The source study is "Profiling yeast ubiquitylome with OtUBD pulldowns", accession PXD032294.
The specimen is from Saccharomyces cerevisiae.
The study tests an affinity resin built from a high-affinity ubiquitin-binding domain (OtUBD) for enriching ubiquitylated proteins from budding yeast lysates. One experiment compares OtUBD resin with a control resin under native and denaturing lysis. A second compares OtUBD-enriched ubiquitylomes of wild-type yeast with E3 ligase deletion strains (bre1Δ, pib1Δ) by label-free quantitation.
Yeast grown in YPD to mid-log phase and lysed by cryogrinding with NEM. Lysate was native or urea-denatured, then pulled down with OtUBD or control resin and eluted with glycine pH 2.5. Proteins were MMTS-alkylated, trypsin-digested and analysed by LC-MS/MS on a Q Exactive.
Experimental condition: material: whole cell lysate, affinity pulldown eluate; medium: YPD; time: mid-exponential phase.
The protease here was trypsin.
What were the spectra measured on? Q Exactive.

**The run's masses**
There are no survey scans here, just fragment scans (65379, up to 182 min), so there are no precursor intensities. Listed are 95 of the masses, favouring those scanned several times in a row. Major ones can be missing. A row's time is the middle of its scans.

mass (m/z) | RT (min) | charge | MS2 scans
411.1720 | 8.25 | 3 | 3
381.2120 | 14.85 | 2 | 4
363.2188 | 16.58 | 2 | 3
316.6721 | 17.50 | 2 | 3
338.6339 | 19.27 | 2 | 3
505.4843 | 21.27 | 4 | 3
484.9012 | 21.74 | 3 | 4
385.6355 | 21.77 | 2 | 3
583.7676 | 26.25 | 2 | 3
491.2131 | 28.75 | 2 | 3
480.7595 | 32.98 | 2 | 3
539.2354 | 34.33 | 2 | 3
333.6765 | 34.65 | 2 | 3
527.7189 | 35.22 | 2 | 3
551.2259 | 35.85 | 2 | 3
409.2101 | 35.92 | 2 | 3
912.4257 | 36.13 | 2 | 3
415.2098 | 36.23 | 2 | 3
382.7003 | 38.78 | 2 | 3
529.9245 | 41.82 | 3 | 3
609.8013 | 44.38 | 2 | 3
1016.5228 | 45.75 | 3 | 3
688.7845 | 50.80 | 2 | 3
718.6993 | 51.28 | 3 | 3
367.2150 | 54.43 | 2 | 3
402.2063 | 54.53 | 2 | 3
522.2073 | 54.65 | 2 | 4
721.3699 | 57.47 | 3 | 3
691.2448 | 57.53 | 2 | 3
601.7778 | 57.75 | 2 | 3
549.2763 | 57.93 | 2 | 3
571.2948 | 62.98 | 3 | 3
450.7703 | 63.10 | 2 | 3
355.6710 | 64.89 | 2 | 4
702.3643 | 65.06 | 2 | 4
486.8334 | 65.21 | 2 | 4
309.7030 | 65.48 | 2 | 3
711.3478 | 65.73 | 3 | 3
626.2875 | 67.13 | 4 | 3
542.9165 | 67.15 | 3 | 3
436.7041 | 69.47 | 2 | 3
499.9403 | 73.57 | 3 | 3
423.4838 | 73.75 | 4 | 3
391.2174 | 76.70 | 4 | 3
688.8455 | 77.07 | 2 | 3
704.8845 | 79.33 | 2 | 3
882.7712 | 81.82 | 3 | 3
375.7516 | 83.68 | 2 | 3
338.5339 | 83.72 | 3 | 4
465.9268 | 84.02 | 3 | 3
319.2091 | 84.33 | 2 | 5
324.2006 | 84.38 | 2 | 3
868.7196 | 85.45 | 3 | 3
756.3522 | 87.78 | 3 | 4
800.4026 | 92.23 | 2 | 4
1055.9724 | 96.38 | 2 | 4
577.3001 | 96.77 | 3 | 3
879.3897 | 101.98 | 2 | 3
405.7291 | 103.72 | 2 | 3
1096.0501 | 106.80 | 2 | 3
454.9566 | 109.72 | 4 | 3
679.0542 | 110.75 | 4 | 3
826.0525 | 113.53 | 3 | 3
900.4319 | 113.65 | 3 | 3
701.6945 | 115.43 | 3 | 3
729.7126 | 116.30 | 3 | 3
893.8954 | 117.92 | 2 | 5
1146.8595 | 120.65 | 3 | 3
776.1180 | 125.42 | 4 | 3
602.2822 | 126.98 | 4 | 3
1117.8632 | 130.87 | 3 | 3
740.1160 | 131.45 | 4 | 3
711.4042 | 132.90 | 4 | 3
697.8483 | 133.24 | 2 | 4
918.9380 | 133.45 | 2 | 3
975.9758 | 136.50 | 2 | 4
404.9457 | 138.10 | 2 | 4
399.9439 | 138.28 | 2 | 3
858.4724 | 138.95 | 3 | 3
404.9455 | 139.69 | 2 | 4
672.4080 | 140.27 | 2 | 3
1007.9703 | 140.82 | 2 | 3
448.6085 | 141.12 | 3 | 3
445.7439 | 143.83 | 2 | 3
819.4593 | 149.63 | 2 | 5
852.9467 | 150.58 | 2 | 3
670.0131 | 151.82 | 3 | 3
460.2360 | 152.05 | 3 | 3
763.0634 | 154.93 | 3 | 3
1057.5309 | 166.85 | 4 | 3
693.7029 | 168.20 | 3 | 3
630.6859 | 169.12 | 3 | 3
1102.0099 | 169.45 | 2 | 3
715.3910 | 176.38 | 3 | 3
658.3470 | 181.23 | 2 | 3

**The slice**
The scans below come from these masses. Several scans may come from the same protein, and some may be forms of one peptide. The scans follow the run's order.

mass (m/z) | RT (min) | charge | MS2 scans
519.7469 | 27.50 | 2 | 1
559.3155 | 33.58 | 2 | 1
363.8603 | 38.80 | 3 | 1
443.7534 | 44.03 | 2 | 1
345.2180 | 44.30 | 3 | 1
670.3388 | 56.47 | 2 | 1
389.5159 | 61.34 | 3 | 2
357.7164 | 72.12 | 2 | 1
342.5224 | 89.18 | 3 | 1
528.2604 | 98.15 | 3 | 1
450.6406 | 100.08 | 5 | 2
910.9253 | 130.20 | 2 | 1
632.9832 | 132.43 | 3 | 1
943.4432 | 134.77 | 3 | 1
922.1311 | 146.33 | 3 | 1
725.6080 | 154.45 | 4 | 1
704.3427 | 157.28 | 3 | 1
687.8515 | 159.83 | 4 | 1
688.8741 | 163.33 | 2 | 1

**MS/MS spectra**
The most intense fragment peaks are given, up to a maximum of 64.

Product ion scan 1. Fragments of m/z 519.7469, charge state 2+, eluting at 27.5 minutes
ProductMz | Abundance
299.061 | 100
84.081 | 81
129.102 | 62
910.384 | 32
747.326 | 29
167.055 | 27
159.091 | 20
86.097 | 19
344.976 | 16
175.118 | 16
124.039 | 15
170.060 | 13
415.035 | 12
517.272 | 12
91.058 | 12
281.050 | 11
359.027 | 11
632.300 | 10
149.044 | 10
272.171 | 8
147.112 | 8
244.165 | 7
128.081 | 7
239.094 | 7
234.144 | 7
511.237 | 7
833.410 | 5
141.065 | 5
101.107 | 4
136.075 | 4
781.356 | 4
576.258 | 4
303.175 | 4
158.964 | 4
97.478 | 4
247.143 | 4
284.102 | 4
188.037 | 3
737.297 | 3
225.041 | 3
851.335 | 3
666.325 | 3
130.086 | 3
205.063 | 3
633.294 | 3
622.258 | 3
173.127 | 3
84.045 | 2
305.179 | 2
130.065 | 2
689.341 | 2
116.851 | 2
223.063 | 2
Ranking:
1. KYDDENVR, secure, 99%
Marked peaks:
175.118 → y1
517.272 → y4
632.300 → y5
747.326 → y6
910.384 → y7
101.107 → a1
511.237 → parent-NH3^2
84.045 → E-H2O immonium
84.081 → K-NH3 immonium
136.075 → Y immonium

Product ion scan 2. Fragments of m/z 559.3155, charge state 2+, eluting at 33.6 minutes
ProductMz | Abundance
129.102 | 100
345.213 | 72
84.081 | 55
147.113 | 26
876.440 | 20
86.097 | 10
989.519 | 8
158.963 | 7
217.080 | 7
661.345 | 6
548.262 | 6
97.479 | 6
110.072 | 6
Ranking:
1. KLSQIAESNK, secure, 99%
Marked peaks:
147.113 → y1
548.262 → y5
661.345 → y6
876.440 → y8
989.519 → y9
129.102 → y1-H2O
84.081 → K-NH3 immonium
86.097 → L/I immonium

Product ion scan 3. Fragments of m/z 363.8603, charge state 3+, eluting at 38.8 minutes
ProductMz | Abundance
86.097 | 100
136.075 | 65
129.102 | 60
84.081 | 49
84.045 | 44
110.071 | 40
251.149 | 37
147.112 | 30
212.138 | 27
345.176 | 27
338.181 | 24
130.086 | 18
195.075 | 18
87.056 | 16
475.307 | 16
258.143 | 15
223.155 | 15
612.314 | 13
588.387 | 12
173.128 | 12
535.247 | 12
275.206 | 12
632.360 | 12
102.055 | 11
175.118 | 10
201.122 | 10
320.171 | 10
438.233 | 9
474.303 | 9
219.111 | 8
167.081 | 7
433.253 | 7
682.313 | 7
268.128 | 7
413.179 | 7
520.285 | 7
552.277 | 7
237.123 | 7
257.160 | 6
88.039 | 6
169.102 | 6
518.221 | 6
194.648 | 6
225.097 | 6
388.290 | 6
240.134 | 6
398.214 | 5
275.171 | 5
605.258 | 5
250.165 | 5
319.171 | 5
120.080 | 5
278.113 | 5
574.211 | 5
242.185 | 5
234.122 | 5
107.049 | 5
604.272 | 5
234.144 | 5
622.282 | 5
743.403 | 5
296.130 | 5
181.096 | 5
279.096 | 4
Ranking:
1. LHSLSNYQK, secure, 99%
Marked peaks:
147.112 → y1
275.171 → y2
438.233 → y3
552.277 → y4
251.149 → b2
338.181 → b3
129.102 → y1-H2O
130.086 → y1-NH3
257.160 → y2-H2O
258.143 → y2-NH3
535.247 → y4-NH3
268.128 → y4-NH3^2
622.282 → y5-NH3
320.171 → b3-H2O
433.253 → b4-H2O
520.285 → b5-H2O
223.155 → a2
173.128 → int(SL-CO)
201.122 → int(SL)
225.097 → int(HS)
278.113 → int(NY)
84.045 → Q-NH3 immonium
84.081 → K-NH3 immonium
86.097 → L/I immonium
87.056 → N immonium
110.071 → H immonium
136.075 → Y immonium

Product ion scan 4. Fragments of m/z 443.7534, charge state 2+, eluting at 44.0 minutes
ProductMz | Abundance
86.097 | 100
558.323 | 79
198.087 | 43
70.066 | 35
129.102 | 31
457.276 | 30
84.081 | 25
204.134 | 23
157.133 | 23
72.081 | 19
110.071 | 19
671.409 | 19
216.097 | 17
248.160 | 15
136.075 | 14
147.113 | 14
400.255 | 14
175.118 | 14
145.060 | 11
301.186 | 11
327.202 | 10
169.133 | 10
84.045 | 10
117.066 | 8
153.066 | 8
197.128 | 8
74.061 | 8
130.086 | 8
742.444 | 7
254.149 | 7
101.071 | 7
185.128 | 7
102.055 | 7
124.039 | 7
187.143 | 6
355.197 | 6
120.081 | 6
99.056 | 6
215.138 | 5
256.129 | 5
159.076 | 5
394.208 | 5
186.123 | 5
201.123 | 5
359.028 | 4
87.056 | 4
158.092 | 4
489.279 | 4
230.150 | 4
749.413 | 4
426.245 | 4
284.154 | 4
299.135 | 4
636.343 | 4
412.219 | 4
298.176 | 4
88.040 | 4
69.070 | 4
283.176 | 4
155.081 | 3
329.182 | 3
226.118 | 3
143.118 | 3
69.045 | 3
Ranking:
1. GSAITGPVGK, secure, 99%
Marked peaks:
147.113 → y1
204.134 → y2
400.255 → y4
457.276 → y5
558.323 → y6
671.409 → y7
742.444 → y8
145.060 → b2
216.097 → b3
329.182 → b4
129.102 → y1-H2O
130.086 → y1-NH3
186.123 → y2-H2O
327.202 → y7-H2O^2
198.087 → b3-H2O
412.219 → b5-H2O
117.066 → a2
301.186 → a4
155.081 → int(GP)
157.133 → int(AI-CO)
159.076 → int(SA)
169.133 → int(PV-CO)
185.128 → int(AI)
187.143 → int(IT-CO)
197.128 → int(PV)
215.138 → int(IT)
254.149 → int(GPV)
256.129 → int(TGP)
355.197 → int(TGPV)
70.066 → P immonium
72.081 → V immonium
74.061 → T immonium
84.081 → K-NH3 immonium
86.097 → L/I immonium

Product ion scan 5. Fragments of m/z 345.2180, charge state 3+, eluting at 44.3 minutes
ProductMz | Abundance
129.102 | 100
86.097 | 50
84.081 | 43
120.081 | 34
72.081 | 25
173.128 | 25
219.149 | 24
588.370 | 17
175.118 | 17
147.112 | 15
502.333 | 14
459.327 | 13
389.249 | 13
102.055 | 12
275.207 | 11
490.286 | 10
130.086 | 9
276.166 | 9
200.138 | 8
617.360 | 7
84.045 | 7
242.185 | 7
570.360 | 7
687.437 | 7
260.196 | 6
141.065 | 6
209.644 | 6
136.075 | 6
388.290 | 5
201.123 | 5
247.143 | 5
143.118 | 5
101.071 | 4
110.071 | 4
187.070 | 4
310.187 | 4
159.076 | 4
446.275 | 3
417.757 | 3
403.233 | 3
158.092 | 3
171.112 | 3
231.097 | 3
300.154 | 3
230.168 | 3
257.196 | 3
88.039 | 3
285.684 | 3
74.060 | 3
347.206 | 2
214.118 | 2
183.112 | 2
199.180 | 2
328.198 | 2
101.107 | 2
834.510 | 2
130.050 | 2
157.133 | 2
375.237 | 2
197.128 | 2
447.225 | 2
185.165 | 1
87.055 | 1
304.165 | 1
Ranking:
1. AKFVEALKK, secure, 99%
Marked peaks:
147.112 → y1
74.060 → y1^2
275.207 → y2
388.290 → y3
459.327 → y4
230.168 → y4^2
588.370 → y5
687.437 → y6
834.510 → y7
417.757 → y7^2
200.138 → b2
347.206 → b3
446.275 → b4
129.102 → y1-H2O
130.086 → y1-NH3
257.196 → y2-H2O
570.360 → y5-H2O
285.684 → y5-H2O^2
183.112 → b2-NH3
300.154 → int(VEA)
375.237 → int(KFV)
447.225 → int(FVEA)
72.081 → V immonium
84.045 → E-H2O immonium
84.081 → K-NH3 immonium
86.097 → L/I immonium
101.107 → K immonium
102.055 → E immonium
120.081 → F immonium

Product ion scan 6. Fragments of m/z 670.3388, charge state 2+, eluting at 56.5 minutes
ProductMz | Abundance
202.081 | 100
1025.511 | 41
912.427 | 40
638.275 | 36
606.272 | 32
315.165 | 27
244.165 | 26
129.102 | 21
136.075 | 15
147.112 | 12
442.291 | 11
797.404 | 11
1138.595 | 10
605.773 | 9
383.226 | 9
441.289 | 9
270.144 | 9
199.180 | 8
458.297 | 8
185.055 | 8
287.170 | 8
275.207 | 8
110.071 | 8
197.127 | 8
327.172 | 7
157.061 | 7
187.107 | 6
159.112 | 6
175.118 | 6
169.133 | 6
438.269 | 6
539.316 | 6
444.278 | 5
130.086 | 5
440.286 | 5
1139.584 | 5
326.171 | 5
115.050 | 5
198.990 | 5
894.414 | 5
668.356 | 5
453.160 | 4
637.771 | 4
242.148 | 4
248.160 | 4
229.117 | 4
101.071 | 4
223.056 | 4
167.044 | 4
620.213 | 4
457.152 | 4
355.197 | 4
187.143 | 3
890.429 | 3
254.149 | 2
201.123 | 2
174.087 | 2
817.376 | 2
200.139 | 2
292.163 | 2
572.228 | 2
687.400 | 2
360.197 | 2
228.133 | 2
Ranking:
1. SNIIDEETYKK, secure, 99%
Marked peaks:
147.112 → y1
275.207 → y2
438.269 → y3
539.316 → y4
668.356 → y5
797.404 → y6
912.427 → y7
1025.511 → y8
1138.595 → y9
202.081 → b2
315.165 → b3
129.102 → y1-H2O
130.086 → y1-NH3
326.171 → y5-NH3^2
894.414 → y7-H2O
185.055 → b2-NH3
174.087 → a2
287.170 → a3
200.139 → int(NI-CO)
201.123 → int(ID-CO)
228.133 → int(NI)
229.117 → int(ID)
292.163 → int(YK)
136.075 → Y immonium

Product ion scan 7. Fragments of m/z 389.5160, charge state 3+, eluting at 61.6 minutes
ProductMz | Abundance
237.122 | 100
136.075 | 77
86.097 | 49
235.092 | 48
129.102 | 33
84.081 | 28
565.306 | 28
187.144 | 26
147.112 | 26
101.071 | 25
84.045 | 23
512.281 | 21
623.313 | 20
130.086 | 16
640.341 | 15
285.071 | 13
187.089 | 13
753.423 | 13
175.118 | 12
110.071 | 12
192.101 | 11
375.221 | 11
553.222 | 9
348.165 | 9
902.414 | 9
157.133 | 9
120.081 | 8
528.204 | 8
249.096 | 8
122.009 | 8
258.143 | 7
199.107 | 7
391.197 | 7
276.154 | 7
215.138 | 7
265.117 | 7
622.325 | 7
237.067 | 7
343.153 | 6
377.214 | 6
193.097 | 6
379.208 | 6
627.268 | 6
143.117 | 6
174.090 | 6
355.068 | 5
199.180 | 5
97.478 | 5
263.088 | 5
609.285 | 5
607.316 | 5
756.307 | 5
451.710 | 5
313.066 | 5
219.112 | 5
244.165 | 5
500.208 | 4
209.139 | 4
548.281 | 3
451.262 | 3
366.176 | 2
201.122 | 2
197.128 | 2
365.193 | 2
Ranking:
1. TYC[Methylthio]LQHVEK, secure, 99%
Marked peaks:
147.112 → y1
276.154 → y2
375.221 → y3
512.281 → y4
640.341 → y5
753.423 → y6
377.214 → y6^2
902.414 → y7
451.710 → y7^2
265.117 → b2
129.102 → y1-H2O
130.086 → y1-NH3
258.143 → y2-H2O
622.325 → y5-H2O
623.313 → y5-NH3
237.122 → a2
235.092 → int(C[Methylthio]L-CO)
263.088 → int(C[Methylthio]L)
285.071 → int(YC[Methylthio]-CO)
313.066 → int(YC[Methylthio])
348.165 → int(HVE-H2O)
365.193 → int(QHV)
366.176 → int(HVE)
379.208 → int(LQH)
528.204 → int(C[Methylthio]LQH)
84.045 → E-H2O immonium
84.081 → K-NH3 immonium
86.097 → L/I immonium
101.071 → Q immonium
110.071 → H immonium
136.075 → Y immonium

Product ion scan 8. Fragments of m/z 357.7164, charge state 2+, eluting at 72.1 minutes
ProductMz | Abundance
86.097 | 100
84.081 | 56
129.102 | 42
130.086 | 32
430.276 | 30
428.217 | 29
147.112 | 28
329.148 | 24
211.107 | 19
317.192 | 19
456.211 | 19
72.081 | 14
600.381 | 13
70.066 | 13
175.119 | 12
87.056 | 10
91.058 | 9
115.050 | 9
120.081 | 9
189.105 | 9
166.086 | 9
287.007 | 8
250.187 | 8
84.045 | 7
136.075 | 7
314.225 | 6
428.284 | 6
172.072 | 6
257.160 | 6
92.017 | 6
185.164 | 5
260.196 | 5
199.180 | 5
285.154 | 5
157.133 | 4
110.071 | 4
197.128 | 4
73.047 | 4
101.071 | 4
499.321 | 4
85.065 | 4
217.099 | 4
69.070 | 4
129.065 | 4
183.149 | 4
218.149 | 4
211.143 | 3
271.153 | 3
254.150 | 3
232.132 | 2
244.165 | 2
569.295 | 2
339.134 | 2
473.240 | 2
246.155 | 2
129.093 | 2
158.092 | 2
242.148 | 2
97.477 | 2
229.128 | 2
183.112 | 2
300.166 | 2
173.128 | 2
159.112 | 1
Ranking:
1. NAVIAAR, secure, 99%
Marked peaks:
175.119 → y1
246.155 → y2
317.192 → y3
430.276 → y4
600.381 → y6
285.154 → b3
229.128 → y2-NH3
300.166 → y3-NH3
87.056 → a1
158.092 → a2
257.160 → a3
72.081 → V immonium
86.097 → L/I immonium

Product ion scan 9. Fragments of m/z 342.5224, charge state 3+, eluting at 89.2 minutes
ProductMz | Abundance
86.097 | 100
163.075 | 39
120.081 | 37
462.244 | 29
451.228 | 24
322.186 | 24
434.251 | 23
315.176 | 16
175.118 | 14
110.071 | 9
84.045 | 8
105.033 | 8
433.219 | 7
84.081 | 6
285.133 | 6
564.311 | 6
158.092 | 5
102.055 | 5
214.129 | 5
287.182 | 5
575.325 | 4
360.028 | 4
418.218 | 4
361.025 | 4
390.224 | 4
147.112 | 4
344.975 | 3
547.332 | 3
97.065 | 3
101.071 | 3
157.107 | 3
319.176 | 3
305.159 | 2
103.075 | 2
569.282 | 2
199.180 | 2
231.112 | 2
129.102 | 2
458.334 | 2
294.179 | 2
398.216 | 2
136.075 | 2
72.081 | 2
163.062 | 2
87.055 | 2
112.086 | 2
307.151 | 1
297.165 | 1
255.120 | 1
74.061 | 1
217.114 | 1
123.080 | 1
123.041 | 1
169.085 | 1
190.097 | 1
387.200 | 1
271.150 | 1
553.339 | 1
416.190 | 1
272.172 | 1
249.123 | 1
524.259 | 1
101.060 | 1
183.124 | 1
Ranking:
1. RGTFLEFR, secure, 99%
Marked peaks:
175.118 → y1
322.186 → y2
451.228 → y3
564.311 → y4
214.129 → b2
315.176 → b3
158.092 → b3^2
462.244 → b4
575.325 → b5
157.107 → y1-H2O
305.159 → y2-NH3
433.219 → y3-H2O
217.114 → y3-H2O^2
297.165 → b3-H2O
287.182 → a3
434.251 → a4
547.332 → a5
231.112 → int(TF-H2O)
249.123 → int(TF)
74.061 → T immonium
84.045 → E-H2O immonium
86.097 → L/I immonium
102.055 → E immonium
112.086 → R-NH3 immonium
120.081 → F immonium

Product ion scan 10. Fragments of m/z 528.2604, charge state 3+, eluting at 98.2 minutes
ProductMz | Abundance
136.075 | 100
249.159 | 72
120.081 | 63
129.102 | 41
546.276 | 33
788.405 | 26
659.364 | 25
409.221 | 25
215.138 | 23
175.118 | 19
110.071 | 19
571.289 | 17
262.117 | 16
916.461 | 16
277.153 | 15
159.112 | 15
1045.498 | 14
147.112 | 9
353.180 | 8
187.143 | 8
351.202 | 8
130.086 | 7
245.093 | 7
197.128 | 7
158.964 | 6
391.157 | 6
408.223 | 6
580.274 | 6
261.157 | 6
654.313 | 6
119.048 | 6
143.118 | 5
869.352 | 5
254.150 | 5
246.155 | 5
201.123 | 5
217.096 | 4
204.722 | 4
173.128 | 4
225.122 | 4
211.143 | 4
Ranking:
1. YIFNEQELHYAR, secure, 99%
Marked peaks:
175.118 → y1
246.155 → y2
409.221 → y3
546.276 → y4
659.364 → y5
788.405 → y6
916.461 → y7
1045.498 → y8
580.274 → y9^2
277.153 → b2
249.159 → a2
261.157 → int(IF)
262.117 → int(FN)
391.157 → int(FNE)
110.071 → H immonium
120.081 → F immonium
136.075 → Y immonium

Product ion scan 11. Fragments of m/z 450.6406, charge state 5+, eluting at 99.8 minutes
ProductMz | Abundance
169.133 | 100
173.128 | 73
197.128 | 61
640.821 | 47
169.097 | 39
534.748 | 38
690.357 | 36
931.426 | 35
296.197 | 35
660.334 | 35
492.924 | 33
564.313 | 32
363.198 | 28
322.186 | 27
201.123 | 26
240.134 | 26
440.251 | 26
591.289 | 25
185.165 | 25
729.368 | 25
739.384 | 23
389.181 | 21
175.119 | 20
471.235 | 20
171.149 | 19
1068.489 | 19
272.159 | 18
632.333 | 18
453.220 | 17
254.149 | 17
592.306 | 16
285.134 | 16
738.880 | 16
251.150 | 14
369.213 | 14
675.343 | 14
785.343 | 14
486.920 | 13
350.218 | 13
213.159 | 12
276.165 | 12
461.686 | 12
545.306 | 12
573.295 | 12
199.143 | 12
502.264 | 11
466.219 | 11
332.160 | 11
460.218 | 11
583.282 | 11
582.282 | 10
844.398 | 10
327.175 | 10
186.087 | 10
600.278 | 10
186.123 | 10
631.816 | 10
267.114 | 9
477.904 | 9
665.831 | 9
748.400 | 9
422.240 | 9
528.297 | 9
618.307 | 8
Ranking: no confident match

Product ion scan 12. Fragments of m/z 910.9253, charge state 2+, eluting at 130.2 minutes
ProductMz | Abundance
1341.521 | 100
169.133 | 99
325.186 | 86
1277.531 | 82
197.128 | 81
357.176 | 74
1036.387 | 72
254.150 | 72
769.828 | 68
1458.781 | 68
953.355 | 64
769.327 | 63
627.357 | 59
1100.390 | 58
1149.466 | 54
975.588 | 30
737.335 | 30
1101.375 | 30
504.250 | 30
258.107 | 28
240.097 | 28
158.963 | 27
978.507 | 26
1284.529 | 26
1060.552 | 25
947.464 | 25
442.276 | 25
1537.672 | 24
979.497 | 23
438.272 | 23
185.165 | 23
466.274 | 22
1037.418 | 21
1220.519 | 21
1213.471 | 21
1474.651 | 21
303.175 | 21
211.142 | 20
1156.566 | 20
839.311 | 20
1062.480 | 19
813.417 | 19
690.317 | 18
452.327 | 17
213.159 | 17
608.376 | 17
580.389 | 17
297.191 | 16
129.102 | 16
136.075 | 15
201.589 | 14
Ranking:
1. LGLPVGAIM[Oxidation]NC[Methylthio]ADNSGAR, secure, 99%
Marked peaks:
303.175 → y3
504.250 → y5
690.317 → y7
839.311 → y8
953.355 → y9
1100.390 → y10
1213.471 → y11
1284.529 → y12
1341.521 → y13
1537.672 → y15
769.327 → y15^2
608.376 → b7
1036.387 → y10-CH4SO
1220.519 → y12-CH4SO
1277.531 → y13-CH4SO
737.335 → y15-CH4SO^2
254.150 → int(PVG)
325.186 → int(PVGA)
438.272 → int(PVGAI)
769.828 → y15^2 iso1

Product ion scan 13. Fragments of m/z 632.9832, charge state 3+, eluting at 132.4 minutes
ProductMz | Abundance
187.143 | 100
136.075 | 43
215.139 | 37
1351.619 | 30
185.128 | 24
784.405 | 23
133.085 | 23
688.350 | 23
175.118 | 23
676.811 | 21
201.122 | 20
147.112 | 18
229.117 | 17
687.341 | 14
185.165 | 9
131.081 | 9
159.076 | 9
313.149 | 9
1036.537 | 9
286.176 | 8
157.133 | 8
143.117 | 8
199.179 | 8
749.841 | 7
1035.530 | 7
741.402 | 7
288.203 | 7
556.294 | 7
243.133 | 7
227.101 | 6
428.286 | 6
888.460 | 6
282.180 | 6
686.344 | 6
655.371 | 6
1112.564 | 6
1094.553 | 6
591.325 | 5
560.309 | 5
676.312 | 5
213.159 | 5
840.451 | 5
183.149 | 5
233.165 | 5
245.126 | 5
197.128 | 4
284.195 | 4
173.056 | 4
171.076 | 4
Ranking: unassigned

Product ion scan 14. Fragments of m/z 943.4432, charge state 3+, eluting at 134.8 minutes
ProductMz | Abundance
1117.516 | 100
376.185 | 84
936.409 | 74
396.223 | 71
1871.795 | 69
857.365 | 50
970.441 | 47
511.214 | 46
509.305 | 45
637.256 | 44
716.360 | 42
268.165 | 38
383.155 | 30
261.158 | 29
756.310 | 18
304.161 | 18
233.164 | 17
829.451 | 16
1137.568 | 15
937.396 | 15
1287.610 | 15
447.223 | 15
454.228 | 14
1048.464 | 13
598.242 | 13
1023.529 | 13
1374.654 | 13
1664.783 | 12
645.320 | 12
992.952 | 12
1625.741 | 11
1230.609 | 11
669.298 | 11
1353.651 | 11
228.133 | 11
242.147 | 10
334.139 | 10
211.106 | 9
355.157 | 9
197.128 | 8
Ranking: no confident match

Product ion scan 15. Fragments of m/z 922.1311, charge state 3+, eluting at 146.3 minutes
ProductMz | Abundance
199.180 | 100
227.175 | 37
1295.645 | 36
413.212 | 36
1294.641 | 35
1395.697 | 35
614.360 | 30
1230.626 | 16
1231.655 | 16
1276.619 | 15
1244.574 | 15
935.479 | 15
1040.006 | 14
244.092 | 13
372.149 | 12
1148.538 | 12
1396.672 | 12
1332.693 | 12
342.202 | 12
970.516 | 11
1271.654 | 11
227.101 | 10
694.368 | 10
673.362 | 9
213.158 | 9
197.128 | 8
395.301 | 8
Ranking:
1. IIDQQTWFTHVTPYM[Oxidation]TIFLHEK, probable, 90%
Marked peaks:
413.212 → y3
673.362 → y5
1294.641 → y10
1395.697 → y11
227.175 → b2
342.202 → b3
1276.619 → y10-H2O
199.180 → a2
244.092 → int(DQ)
372.149 → int(DQQ)
1295.645 → y10 iso1

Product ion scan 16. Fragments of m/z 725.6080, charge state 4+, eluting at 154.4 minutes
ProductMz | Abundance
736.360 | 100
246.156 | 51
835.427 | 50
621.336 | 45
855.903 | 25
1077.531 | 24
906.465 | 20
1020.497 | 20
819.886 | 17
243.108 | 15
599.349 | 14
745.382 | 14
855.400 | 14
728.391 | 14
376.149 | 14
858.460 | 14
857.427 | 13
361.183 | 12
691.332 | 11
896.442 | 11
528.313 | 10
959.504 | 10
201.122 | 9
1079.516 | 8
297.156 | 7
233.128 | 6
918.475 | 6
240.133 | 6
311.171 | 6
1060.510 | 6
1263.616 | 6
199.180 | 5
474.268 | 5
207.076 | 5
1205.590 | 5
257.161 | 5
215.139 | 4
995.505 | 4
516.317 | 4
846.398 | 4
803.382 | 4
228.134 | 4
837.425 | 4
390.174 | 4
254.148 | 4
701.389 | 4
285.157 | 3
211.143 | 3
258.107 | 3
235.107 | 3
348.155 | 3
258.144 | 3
Ranking:
1. KQSLAAEEYKDPYDALGNAVDFLDAR, secure, 99%
Marked peaks:
246.156 → y2
361.183 → y3
474.268 → y4
621.336 → y5
311.171 → y5^2
736.360 → y6
835.427 → y7
906.465 → y8
1077.531 → y10
257.161 → b2
528.313 → b5
599.349 → b6
728.391 → b7
857.427 → b8
1020.497 → b9
1263.616 → b11
819.886 → b14^2
855.400 → b15^2
1060.510 → y10-NH3
240.133 → b2-NH3
846.398 → b15-H2O^2
201.122 → int(SL)
243.108 → int(GNA)
285.157 → int(LGN)
376.149 → int(DPY)
855.903 → b15^2 iso1

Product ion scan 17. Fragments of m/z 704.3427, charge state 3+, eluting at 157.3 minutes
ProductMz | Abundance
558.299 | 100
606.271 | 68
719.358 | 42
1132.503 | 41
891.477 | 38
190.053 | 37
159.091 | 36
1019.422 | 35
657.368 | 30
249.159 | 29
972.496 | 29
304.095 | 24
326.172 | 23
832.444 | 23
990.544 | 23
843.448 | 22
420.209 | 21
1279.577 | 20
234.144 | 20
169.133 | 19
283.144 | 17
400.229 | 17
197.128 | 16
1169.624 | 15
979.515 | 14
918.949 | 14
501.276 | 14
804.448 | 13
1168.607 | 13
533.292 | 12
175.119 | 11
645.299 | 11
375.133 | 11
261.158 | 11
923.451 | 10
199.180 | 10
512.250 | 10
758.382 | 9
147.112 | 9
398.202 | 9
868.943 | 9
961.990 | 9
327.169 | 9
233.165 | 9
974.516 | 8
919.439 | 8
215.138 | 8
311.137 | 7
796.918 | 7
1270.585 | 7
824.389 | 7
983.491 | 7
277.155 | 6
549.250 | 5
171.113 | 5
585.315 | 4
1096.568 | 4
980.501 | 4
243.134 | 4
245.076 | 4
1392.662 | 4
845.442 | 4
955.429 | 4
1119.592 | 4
Ranking:
1. [Acetyl]-M[Oxidation]NAPDRFELFLLGEGESK, secure, 99%
Marked peaks:
147.112 → y1
234.144 → y2
420.209 → y4
549.250 → y5
606.271 → y6
719.358 → y7
832.444 → y8
979.515 → y9
868.943 → y15^2
190.053 → b1
304.095 → b2
375.133 → b3
1019.422 → b8
1132.503 → b9
1279.577 → b10
1392.662 → b11
311.137 → b3-CH4SO
955.429 → b8-CH4SO
645.299 → int(PDRFE)
758.382 → int(PDRFEL)
Probably mixed in: AGSTVFALGTNVVSTGLGTIDK, charge 3, m/z 703.38; its peaks: y5 533.292, y8 804.448, y9 891.477, y10 990.544

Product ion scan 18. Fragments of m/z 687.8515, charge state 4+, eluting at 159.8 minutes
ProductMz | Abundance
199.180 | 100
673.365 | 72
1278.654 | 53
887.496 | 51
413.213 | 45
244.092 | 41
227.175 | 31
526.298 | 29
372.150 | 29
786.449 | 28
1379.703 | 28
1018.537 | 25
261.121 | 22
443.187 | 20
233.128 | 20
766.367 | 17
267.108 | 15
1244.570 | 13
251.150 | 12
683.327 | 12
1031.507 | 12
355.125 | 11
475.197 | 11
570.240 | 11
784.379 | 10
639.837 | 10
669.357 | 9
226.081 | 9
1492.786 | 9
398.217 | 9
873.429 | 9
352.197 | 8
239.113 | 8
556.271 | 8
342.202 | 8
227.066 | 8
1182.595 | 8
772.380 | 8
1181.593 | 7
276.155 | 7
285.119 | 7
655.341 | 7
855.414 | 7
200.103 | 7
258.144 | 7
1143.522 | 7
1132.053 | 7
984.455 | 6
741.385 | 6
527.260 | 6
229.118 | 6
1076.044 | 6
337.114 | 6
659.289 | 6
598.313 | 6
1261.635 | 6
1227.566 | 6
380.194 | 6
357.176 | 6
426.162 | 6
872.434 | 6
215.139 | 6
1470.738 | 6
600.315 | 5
Relative to scan 15, this peptide measures about 15.99 Da lighter. Recurring here: that scan's b2, b3, y3 and y5. Moved by the same mass: scan 15's y10 to 1278.654, y11 to 1379.703.
Ranking:
1. IIDQQTWFTHVTPYMTIFLHEK, secure, 99%
Marked peaks:
276.155 → y2
413.213 → y3
526.298 → y4
673.365 → y5
786.449 → y6
887.496 → y7
1018.537 → y8
1181.593 → y9
1278.654 → y10
639.837 → y10^2
1379.703 → y11
1076.044 → y17^2
227.175 → b2
342.202 → b3
598.313 → b5
1470.738 → b12
258.144 → y2-H2O
199.180 → a2
215.139 → int(TI)
229.118 → int(ID)
233.128 → int(PY-CO)
239.113 → int(TH)
244.092 → int(DQ)
251.150 → int(LH)
261.121 → int(PY)
267.108 → int(HE)
357.176 → int(IDQ)
372.150 → int(DQQ)
380.194 → int(LHE)
398.217 → int(FLH)
527.260 → int(FLHE)
1182.595 → y9 iso1

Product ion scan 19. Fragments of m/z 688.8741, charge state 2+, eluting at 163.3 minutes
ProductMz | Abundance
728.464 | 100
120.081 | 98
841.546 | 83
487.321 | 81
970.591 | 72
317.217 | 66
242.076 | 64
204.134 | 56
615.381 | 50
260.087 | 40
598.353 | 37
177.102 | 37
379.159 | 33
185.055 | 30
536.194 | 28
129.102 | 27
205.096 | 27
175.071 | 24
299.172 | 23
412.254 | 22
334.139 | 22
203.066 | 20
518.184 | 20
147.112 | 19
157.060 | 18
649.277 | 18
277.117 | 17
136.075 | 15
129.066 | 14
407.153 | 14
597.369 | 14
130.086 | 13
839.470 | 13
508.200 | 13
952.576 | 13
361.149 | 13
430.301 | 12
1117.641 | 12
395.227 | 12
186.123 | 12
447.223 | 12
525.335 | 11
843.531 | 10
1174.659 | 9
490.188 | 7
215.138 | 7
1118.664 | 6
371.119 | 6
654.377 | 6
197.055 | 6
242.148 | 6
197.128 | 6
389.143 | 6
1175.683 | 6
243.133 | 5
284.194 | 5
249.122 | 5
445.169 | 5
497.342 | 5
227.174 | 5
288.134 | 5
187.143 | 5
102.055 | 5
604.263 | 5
Ranking:
1. YENEIKPKIDK, probable, 85%
2. EYNEIKPKIDK, outside chance, 5%
Marked peaks for the first candidate:
147.112 → y1
728.464 → y6
841.546 → y7
970.591 → y8
407.153 → b3
536.194 → b4
649.277 → b5
129.102 → y1-H2O
130.086 → y1-NH3
952.576 → y8-H2O
389.143 → b3-H2O
518.184 → b4-H2O
379.159 → a3
508.200 → a4
102.055 → E immonium
136.075 → Y immonium

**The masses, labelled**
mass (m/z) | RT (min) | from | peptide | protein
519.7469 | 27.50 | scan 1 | KYDDENVR | MOT2
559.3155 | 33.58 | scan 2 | KLSQIAESNK | NUP82
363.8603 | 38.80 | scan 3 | LHSLSNYQK | MOT2
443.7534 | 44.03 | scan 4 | GSAITGPVGK | RPL23A
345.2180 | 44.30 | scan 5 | AKFVEALKK | SEC53
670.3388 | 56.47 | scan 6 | SNIIDEETYKK | MOT2
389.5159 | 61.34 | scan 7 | TYC[Methylthio]LQHVEK | SEC53
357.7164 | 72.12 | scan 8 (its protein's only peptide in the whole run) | NAVIAAR | SAS10 (rests on one peptide)
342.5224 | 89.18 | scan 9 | RGTFLEFR | SEC53
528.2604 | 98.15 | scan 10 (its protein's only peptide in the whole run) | YIFNEQELHYAR | FEN2 (rests on one peptide)
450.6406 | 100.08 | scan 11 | unassigned | -
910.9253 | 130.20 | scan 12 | LGLPVGAIM[Oxidation]NC[Methylthio]ADNSGAR | RPL23A
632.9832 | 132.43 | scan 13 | unassigned | -
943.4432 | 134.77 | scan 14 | unassigned | -
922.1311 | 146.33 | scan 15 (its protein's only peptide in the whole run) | IIDQQTWFTHVTPYM[Oxidation]TIFLHEK | HEF3 (rests on one peptide)
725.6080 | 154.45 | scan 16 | KQSLAAEEYKDPYDALGNAVDFLDAR | MOT2
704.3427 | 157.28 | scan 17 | [Acetyl]-M[Oxidation]NAPDRFELFLLGEGESK | RPB11
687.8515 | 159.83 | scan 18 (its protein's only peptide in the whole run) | IIDQQTWFTHVTPYMTIFLHEK | HEF3 (rests on one peptide)
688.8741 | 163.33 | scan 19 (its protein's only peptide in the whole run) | YENEIKPKIDK | NUF2 (rests on one peptide)

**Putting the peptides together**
- Scans 1, 3, 6 and 16: 4 peptides of General negative regulator of transcription subunit 4 (MOT2, P34909). These scans cover residues 80-87, 408-442 and 449-459 of its 587 residues.
- Scans 4 and 12: 2 peptides of Large ribosomal subunit protein uL14A (RPL23A, P0CX41). These scans cover residues 15-32 and 111-120 of its 137 residues.
- Scans 5, 7 and 9: 3 peptides of Phosphomannomutase (SEC53, P07283). These scans cover residues 123-130, 162-170 and 197-205 of its 254 residues.